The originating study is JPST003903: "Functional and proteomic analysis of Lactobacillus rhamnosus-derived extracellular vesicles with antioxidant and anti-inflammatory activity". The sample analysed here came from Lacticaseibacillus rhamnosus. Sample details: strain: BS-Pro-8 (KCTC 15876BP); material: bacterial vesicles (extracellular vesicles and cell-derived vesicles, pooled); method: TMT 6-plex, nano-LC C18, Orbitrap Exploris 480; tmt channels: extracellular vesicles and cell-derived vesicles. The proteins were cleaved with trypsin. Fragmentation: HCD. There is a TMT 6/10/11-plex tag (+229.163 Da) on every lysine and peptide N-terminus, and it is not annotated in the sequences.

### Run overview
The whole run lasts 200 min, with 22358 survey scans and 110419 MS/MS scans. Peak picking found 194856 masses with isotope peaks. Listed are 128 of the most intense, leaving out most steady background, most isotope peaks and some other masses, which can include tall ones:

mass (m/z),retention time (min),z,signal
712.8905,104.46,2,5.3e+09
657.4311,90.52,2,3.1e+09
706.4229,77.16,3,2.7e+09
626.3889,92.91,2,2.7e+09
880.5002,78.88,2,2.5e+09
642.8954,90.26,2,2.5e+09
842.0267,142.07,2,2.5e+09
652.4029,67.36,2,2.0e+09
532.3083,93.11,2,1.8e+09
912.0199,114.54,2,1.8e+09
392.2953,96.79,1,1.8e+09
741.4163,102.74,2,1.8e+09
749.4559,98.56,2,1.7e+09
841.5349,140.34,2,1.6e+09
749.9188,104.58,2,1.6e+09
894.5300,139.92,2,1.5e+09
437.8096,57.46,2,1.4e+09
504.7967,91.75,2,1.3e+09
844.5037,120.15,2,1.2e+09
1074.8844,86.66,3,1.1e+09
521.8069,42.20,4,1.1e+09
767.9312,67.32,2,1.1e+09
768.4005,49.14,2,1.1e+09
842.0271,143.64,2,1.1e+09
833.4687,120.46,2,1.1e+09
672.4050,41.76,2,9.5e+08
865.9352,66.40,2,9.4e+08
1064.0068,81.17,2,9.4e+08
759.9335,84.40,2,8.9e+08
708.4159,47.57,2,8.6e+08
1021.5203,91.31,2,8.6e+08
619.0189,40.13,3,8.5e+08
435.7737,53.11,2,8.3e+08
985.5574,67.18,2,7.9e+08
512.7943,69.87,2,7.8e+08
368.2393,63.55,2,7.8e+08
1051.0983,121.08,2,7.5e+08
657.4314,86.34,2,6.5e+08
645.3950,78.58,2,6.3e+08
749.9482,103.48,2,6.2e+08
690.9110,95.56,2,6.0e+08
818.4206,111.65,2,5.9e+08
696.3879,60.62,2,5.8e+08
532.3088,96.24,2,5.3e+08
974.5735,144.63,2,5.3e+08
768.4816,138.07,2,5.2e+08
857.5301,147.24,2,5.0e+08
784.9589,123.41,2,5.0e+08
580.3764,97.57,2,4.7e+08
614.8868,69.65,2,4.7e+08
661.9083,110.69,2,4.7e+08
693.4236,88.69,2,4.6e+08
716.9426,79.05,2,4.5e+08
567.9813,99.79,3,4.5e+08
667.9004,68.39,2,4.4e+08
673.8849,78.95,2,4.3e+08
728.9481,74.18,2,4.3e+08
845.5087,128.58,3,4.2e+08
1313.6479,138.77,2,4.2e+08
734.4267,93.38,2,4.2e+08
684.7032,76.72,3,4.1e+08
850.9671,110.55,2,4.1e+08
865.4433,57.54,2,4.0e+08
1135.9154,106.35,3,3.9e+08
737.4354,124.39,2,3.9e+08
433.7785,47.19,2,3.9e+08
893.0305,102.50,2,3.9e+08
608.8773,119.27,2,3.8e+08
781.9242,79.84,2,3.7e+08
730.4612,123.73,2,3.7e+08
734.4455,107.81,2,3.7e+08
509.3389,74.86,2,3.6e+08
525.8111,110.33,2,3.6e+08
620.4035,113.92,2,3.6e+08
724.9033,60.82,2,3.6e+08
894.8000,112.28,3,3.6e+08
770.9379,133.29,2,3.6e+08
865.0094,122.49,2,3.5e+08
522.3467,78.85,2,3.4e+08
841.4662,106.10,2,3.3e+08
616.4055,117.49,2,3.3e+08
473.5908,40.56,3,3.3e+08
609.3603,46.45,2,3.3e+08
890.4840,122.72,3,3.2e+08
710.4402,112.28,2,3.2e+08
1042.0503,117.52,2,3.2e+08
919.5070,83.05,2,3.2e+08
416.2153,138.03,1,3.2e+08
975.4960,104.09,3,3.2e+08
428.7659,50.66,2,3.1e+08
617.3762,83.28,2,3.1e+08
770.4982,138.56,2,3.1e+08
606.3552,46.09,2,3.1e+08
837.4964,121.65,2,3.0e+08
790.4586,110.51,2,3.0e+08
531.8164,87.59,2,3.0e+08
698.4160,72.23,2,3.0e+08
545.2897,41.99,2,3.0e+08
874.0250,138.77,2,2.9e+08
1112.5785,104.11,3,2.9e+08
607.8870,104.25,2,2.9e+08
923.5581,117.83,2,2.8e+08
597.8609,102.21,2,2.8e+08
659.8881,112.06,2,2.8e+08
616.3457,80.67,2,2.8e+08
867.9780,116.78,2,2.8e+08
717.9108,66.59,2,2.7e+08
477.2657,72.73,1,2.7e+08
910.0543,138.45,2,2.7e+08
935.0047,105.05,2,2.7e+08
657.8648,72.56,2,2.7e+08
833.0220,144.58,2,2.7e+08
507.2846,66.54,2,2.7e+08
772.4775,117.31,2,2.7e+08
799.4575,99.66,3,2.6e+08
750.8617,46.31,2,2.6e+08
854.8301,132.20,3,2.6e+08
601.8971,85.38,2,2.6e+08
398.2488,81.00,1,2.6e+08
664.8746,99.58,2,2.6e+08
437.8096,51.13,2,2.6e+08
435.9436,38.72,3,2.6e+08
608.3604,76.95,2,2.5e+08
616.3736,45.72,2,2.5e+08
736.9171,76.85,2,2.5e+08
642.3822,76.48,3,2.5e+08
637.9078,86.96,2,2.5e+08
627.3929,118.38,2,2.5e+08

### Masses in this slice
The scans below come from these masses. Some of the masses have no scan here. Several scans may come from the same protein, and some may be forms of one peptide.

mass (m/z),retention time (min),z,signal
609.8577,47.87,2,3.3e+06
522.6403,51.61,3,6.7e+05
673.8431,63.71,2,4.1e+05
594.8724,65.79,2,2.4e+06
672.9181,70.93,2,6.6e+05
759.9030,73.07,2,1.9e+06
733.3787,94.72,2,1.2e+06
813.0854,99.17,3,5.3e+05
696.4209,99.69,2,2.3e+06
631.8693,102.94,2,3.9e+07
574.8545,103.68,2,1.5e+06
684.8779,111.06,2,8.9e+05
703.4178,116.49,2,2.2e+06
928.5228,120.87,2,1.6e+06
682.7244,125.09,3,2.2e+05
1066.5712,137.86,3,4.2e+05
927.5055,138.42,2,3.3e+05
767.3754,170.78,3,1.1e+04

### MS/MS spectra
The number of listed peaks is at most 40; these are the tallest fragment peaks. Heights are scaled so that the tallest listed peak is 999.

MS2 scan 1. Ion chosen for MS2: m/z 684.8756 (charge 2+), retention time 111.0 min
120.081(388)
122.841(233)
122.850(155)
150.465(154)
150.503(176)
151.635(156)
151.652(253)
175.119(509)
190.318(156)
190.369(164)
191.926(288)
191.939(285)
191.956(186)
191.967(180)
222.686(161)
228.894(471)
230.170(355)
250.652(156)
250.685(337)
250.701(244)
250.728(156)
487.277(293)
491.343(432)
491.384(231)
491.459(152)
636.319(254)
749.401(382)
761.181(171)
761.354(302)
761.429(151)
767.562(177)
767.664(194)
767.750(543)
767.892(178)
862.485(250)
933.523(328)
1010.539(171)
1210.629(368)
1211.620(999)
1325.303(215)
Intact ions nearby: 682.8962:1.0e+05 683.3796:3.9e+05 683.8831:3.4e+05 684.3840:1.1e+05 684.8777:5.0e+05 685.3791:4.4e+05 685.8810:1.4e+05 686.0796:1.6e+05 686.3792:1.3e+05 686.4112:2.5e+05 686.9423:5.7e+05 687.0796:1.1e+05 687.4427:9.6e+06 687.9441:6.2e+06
Peptide: ENYLLAFNR, 0.85
Fragment matches:
m/z 175.12: y1
m/z 1010.54: y8
m/z 636.32: b3
m/z 749.40: b4
m/z 862.49: b5
m/z 933.52: b6
m/z 120.08: imm(F)
m/z 230.17: intact tag

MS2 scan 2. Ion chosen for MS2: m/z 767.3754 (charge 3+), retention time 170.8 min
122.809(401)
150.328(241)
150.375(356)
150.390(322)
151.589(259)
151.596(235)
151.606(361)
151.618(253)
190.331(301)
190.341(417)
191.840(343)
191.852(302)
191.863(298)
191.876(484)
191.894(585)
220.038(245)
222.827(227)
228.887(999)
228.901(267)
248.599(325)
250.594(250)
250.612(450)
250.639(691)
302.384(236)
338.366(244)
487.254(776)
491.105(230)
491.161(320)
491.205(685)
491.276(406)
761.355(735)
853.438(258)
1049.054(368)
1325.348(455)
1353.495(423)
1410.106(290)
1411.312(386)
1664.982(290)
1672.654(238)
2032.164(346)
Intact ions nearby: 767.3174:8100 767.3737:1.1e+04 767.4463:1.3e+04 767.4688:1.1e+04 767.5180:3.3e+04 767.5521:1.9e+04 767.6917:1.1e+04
Peptide: none found

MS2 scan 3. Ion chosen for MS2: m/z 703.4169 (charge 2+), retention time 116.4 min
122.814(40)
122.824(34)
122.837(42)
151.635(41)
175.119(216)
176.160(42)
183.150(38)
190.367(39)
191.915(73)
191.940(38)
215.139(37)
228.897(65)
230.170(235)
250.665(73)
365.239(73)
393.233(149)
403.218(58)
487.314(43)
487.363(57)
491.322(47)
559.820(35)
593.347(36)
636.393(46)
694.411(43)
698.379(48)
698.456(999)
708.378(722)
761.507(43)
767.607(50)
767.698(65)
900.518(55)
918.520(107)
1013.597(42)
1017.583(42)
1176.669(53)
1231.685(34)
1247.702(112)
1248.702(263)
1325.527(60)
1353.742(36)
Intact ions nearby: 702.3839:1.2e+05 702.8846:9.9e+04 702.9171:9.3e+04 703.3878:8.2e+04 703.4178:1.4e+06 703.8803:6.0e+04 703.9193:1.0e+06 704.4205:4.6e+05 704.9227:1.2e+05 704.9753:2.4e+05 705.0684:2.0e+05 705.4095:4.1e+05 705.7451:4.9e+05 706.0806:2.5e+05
Peptide: YLSDPIVTIR, 0.99
Fragment matches:
m/z 175.12: y1
m/z 698.46: y6
m/z 900.52: y8
m/z 1013.60: y9
m/z 393.23: b1
m/z 593.35: b3
m/z 708.38: b4
m/z 918.52: b6
m/z 1017.58: b7
m/z 365.24: a1
m/z 694.41: p-H2O++
m/z 215.14: int. TI
m/z 230.17: intact tag

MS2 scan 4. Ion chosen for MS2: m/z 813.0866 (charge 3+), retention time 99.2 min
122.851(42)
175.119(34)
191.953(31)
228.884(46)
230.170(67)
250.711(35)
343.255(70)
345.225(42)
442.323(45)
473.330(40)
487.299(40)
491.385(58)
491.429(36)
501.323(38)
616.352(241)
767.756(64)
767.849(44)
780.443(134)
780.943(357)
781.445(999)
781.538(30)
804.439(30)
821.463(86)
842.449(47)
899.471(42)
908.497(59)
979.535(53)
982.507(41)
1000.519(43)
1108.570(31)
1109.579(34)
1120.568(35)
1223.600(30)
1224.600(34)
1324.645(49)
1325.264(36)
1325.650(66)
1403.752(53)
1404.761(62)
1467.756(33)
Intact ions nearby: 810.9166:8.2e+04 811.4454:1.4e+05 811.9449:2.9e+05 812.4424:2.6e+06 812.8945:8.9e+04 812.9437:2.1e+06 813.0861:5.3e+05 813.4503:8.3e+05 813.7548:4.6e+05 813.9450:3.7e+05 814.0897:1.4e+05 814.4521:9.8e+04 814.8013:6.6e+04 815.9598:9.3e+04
Peptide: TAVDPEGTLTDEASPELHGIR, 0.99
Fragment matches:
m/z 175.12: y1
m/z 345.23: y3
m/z 821.46: y7
m/z 908.50: y8
m/z 979.54: y9
m/z 1108.57: y10
m/z 1223.60: y11
m/z 1324.65: y12
m/z 501.32: b3
m/z 616.35: b4
m/z 842.45: b6
m/z 899.47: b7
m/z 1000.52: b8
m/z 804.44: y7-NH3
m/z 982.51: b8-H2O
m/z 473.33: a3
m/z 230.17: intact tag
m/z 1109.58: y10 13C
m/z 1224.60: y11 13C
m/z 1325.65: y12 13C

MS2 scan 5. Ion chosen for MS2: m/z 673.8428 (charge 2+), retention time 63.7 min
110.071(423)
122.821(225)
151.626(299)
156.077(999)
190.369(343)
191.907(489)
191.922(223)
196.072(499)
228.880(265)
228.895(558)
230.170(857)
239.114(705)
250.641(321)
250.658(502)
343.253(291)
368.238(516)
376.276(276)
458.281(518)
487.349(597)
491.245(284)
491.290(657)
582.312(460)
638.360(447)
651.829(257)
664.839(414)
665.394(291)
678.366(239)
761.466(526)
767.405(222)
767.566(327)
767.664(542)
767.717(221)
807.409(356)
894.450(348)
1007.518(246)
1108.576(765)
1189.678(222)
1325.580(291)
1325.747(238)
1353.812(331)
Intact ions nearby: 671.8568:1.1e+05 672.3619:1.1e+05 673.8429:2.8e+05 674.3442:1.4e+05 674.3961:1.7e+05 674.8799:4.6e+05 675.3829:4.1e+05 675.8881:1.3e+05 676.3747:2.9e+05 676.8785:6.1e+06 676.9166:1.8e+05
Peptide: unidentified

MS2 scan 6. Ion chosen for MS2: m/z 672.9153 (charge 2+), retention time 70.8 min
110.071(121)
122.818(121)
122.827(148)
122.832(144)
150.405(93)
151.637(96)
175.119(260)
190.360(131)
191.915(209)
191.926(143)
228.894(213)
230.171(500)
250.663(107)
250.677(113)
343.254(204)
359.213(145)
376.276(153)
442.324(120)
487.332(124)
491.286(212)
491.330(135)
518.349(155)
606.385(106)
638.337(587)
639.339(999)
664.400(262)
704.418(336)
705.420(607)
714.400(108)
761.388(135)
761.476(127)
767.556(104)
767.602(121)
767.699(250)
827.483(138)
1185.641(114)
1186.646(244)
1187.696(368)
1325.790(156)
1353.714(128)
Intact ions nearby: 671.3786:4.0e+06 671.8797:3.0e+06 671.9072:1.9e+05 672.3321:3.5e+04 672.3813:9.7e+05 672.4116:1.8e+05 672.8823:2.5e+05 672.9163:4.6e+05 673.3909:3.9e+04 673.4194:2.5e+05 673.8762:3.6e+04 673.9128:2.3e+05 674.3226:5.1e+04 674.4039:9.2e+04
Peptide: ENQLIAAK, 0.90
Fragment matches:
m/z 376.28: y1
m/z 518.35: y3
m/z 359.21: b1
m/z 714.40: b4
m/z 827.48: b5
m/z 664.40: p-NH3++
m/z 230.17: intact tag

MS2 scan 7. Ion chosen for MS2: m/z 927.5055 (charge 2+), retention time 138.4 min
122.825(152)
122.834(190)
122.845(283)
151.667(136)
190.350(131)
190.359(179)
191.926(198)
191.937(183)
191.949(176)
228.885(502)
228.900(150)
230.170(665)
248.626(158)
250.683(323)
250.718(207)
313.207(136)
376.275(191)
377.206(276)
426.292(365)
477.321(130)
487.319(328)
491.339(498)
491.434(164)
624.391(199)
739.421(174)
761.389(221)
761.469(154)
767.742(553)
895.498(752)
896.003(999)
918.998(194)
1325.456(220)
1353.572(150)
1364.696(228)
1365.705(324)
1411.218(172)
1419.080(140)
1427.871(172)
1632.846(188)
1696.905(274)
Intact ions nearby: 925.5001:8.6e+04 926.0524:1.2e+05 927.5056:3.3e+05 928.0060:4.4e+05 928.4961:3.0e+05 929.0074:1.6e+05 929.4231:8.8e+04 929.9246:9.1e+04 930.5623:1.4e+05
Peptide: M[Oxidation]IPLNWDDFTK, 0.80
Fragment matches:
m/z 376.28: y1
m/z 477.32: y2
m/z 624.39: y3
m/z 739.42: y4
m/z 1364.70: y9
m/z 377.21: b1
m/z 426.29: b2-CH4SO
m/z 895.50: p-CH4SO++
m/z 919.00: p-NH3++
m/z 230.17: intact tag
m/z 896.00: p-CH4SO++ 13C
m/z 1365.71: y9 13C

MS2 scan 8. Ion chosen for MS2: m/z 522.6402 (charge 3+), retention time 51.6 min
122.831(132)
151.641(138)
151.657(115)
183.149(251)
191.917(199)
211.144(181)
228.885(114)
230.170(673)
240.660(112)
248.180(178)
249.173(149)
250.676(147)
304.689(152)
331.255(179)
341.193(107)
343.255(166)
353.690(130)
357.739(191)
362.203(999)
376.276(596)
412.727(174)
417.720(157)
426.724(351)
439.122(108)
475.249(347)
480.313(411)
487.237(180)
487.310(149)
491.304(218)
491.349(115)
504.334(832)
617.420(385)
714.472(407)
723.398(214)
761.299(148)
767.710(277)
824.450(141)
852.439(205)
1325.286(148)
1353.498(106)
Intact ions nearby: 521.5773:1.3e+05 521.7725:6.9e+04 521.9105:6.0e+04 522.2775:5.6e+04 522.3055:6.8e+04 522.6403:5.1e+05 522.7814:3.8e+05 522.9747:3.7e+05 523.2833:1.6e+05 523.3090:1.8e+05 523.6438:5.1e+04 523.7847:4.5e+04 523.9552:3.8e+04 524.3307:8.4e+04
Peptide: LHQDEPLQK, 0.99
Fragment matches:
m/z 376.28: y1
m/z 504.33: y2
m/z 617.42: y3
m/z 714.47: y4
m/z 357.74: y4++
m/z 343.26: b1
m/z 480.31: b2
m/z 240.66: b2++
m/z 304.69: b3++
m/z 723.40: b4
m/z 362.20: b4++
m/z 852.44: b5
m/z 426.72: b5++
m/z 475.25: b6++
m/z 487.31: y2-NH3
m/z 353.69: b4-NH3++
m/z 417.72: b5-H2O++
m/z 824.45: a5
m/z 183.15: int. PL-CO
m/z 211.14: int. PL
m/z 230.17: intact tag

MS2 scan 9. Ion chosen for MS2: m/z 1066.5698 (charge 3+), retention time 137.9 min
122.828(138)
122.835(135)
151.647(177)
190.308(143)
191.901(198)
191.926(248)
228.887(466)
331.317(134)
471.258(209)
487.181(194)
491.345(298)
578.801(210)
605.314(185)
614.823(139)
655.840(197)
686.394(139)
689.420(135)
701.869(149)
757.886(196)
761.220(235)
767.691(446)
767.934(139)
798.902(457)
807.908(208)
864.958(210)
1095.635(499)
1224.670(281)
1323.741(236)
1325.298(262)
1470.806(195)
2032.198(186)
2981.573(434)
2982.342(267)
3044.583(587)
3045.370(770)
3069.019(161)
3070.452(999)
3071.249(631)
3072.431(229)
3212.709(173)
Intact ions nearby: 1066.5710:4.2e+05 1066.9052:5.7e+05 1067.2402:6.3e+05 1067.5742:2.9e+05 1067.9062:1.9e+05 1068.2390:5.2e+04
Peptide: FGGVVHDQSATGQTLFVEPQAIVALNNR, 0.90
Fragment matches:
m/z 686.39: y6
m/z 1095.64: y10
m/z 1224.67: y11
m/z 1323.74: y12
m/z 1470.81: y13
m/z 689.42: b5
m/z 471.26: b7++
m/z 578.80: b9++
m/z 807.91: b14++
m/z 605.31: b10-H2O++
m/z 655.84: b11-H2O++
m/z 798.90: b14-H2O++

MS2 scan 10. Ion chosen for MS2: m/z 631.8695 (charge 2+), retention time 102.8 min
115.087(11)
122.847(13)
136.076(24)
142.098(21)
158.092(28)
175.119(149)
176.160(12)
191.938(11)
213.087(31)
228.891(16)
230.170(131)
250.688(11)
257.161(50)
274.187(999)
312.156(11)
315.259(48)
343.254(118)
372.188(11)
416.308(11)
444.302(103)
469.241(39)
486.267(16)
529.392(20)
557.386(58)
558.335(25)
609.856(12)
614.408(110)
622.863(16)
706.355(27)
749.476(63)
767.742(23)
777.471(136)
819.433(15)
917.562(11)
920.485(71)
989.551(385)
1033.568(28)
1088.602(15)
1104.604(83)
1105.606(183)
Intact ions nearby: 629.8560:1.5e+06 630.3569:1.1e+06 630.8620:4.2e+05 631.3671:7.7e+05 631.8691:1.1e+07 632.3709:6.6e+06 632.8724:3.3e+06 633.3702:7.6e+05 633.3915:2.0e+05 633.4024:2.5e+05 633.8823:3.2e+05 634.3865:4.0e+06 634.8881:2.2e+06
Peptide: LTIGYPDVR, 0.99
Fragment matches:
m/z 175.12: y1
m/z 274.19: y2
m/z 486.27: y4
m/z 706.36: y6
m/z 819.43: y7
m/z 920.49: y8
m/z 343.25: b1
m/z 444.30: b2
m/z 557.39: b3
m/z 614.41: b4
m/z 777.47: b5
m/z 989.55: b7
m/z 158.09: y1-NH3
m/z 257.16: y2-NH3
m/z 372.19: y3-NH3
m/z 469.24: y4-NH3
m/z 315.26: a1
m/z 416.31: a2
m/z 529.39: a3
m/z 749.48: a5
m/z 622.86: p-H2O++
m/z 213.09: int. PD
m/z 312.16: int. PDV
m/z 136.08: imm(Y)
m/z 230.17: intact tag

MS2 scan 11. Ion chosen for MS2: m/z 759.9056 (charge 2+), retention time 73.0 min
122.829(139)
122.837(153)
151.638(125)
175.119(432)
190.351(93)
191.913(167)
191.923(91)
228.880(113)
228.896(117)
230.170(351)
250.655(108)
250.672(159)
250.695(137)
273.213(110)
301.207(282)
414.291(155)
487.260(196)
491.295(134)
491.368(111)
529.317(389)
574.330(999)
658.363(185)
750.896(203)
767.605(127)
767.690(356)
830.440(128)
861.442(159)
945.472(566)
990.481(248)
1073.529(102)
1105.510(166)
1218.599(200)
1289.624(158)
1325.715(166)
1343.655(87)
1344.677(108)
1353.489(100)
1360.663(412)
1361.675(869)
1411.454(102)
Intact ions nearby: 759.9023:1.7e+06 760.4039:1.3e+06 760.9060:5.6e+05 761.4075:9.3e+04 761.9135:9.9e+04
Peptide: ALDETADGASALR, 0.99
Fragment matches:
m/z 175.12: y1
m/z 574.33: y6
m/z 861.44: y9
m/z 990.48: y10
m/z 1105.51: y11
m/z 1218.60: y12
m/z 301.21: b1
m/z 414.29: b2
m/z 529.32: b3
m/z 658.36: b4
m/z 830.44: b6
m/z 945.47: b7
m/z 1073.53: b9
m/z 1344.68: b12
m/z 273.21: a1
m/z 750.90: p-H2O++
m/z 230.17: intact tag

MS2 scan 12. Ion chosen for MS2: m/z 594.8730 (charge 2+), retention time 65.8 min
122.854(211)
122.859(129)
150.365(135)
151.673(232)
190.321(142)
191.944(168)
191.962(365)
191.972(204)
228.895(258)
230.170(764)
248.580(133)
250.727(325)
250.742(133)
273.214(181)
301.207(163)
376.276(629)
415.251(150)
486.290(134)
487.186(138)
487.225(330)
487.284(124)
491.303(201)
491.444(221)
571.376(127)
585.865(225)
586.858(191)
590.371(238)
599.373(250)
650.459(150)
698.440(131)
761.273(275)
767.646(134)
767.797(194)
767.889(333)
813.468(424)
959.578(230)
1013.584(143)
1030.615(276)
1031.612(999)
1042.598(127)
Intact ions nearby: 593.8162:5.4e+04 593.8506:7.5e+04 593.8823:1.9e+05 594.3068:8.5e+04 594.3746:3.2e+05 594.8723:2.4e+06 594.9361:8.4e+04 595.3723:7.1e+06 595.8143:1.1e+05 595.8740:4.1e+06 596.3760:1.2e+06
Peptide: ANALVDK, 0.99
Fragment matches:
m/z 376.28: y1
m/z 491.30: y2
m/z 590.37: y3
m/z 301.21: b1
m/z 415.25: b2
m/z 486.29: b3
m/z 599.37: b4
m/z 698.44: b5
m/z 813.47: b6
m/z 273.21: a1
m/z 571.38: a4
m/z 585.87: p-H2O++
m/z 230.17: intact tag

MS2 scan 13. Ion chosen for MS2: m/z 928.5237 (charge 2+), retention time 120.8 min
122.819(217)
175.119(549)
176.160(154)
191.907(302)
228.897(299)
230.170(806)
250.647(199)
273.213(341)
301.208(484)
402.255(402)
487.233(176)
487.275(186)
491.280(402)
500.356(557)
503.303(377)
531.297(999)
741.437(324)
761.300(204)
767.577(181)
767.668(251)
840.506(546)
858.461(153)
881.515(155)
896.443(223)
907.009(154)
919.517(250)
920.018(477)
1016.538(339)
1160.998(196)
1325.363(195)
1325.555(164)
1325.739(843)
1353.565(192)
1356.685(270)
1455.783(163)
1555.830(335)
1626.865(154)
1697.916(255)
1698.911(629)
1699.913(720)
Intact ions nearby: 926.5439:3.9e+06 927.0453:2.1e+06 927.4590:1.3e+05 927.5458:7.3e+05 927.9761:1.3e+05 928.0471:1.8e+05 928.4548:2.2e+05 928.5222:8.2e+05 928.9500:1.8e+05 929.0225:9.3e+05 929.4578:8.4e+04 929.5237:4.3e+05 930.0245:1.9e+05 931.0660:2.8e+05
Peptide: ATEPLVSAENDVLLR, 0.99
Fragment matches:
m/z 175.12: y1
m/z 500.36: y4
m/z 858.46: y7
m/z 1016.54: y9
m/z 1325.74: y12
m/z 1555.83: y14
m/z 301.21: b1
m/z 402.26: b2
m/z 531.30: b3
m/z 741.44: b5
m/z 840.51: b6
m/z 1356.69: b11
m/z 273.21: a1
m/z 503.30: a3
m/z 919.52: p-H2O++
m/z 920.02: p-NH3++
m/z 230.17: intact tag

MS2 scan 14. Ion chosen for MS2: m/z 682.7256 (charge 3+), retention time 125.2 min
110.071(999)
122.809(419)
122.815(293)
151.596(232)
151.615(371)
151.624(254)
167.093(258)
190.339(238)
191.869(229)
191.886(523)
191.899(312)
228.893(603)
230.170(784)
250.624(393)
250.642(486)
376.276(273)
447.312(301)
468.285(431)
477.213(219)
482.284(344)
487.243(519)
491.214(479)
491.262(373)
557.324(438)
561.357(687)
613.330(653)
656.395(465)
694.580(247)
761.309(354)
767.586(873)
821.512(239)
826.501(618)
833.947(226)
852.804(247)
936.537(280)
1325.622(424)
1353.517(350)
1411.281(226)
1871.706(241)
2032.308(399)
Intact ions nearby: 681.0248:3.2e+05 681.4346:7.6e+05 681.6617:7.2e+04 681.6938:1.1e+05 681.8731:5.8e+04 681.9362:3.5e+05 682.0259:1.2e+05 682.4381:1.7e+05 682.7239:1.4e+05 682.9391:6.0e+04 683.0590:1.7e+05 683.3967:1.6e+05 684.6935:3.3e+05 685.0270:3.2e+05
Peptide: ANAAVLGHFDFINAK, 0.99
Fragment matches:
m/z 376.28: y1
m/z 447.31: y2
m/z 561.36: y3
m/z 821.51: y5
m/z 936.54: y6
m/z 557.32: b4
m/z 656.40: b5
m/z 826.50: b7
m/z 482.28: b8++
m/z 613.33: b10++
m/z 110.07: imm(H)
m/z 230.17: intact tag

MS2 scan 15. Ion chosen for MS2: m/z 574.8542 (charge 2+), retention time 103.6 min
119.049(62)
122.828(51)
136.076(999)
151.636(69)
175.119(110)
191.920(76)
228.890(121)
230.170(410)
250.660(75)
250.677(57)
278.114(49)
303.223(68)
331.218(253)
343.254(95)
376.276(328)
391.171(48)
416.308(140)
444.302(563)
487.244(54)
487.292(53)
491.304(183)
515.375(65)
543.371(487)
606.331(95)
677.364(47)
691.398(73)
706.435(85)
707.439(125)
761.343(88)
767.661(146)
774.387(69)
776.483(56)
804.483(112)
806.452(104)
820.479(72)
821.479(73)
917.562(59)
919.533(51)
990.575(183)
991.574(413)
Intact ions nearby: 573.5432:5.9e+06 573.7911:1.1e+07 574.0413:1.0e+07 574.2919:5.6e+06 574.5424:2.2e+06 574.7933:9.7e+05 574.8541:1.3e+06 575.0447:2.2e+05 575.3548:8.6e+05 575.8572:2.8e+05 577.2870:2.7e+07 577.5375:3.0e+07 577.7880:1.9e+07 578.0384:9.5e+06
Peptide: LYQGLLGR, 0.98
Fragment matches:
m/z 175.12: y1
m/z 806.45: y7
m/z 343.25: b1
m/z 691.40: b4
m/z 804.48: b5
m/z 917.56: b6
m/z 776.48: a5
m/z 136.08: imm(Y)
m/z 230.17: intact tag

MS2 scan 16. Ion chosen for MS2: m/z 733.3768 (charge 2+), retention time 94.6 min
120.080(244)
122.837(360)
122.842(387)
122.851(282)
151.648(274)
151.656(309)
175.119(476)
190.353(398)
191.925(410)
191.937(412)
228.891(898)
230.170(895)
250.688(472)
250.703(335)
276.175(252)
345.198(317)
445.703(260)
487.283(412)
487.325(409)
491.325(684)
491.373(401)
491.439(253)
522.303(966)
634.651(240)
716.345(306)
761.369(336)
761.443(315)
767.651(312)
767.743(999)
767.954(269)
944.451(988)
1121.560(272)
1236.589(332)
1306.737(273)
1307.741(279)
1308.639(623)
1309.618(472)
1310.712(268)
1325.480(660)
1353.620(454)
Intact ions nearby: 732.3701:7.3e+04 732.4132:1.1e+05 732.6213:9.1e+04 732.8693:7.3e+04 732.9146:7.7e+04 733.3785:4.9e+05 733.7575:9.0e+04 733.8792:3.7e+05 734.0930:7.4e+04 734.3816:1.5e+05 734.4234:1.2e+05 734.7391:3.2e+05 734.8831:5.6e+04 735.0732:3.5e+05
Peptide: DQENIDFLSR, 0.60
Fragment matches:
m/z 175.12: y1
m/z 522.30: y4
m/z 1121.56: y9
m/z 345.20: b1
m/z 716.35: b4
m/z 944.45: b6
m/z 120.08: imm(F)
m/z 230.17: intact tag

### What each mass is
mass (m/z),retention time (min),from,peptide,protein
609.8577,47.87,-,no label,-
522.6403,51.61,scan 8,LHQDEPLQK,mutS2
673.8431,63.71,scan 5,no label,-
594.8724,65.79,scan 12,ANALVDK,mutS2
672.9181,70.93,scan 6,ENQLIAAK,mutS2
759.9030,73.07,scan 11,ALDETADGASALR,mutS2
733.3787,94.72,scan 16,DQENIDFLSR (uncertain),"Tetratricopeptide repeat protein (A0A508Z258), if the peptide is right"
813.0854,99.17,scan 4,TAVDPEGTLTDEASPELHGIR,mutS2
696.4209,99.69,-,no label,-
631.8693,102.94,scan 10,LTIGYPDVR,pyrE
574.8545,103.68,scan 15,LYQGLLGR,Tetratricopeptide repeat protein (A0A508Z258)
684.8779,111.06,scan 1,ENYLLAFNR,Tetratricopeptide repeat protein (A0A508Z258)
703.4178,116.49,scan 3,YLSDPIVTIR,mutS2
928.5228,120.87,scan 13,ATEPLVSAENDVLLR,mutS2
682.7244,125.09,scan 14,ANAAVLGHFDFINAK,mutS2
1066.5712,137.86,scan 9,FGGVVHDQSATGQTLFVEPQAIVALNNR,mutS2
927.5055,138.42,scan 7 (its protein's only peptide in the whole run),M[Oxidation]IPLNWDDFTK (uncertain),"Dihydrofolate reductase (A0AAP8LWV2), if the peptide is right (rests on one peptide)"
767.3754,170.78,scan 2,no label,-

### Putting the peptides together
- Scans 1 and 15: 2 peptides of Tetratricopeptide repeat protein (E6L36_07765, A0A508Z258). These scans cover residues 54-61 and 361-369 of its 421 residues. Scan 16 may belong here too.
- Scans 3, 4, 6, 8, 9, 11, 12, 13 and 14: 9 peptides of Endonuclease MutS2 (mutS2, A0AB74IGG7). These scans cover residues 46-58, 137-157, 182-191, 207-234, 266-280, 289-303, 574-580, 605-612 and 618-626 of its 786 residues.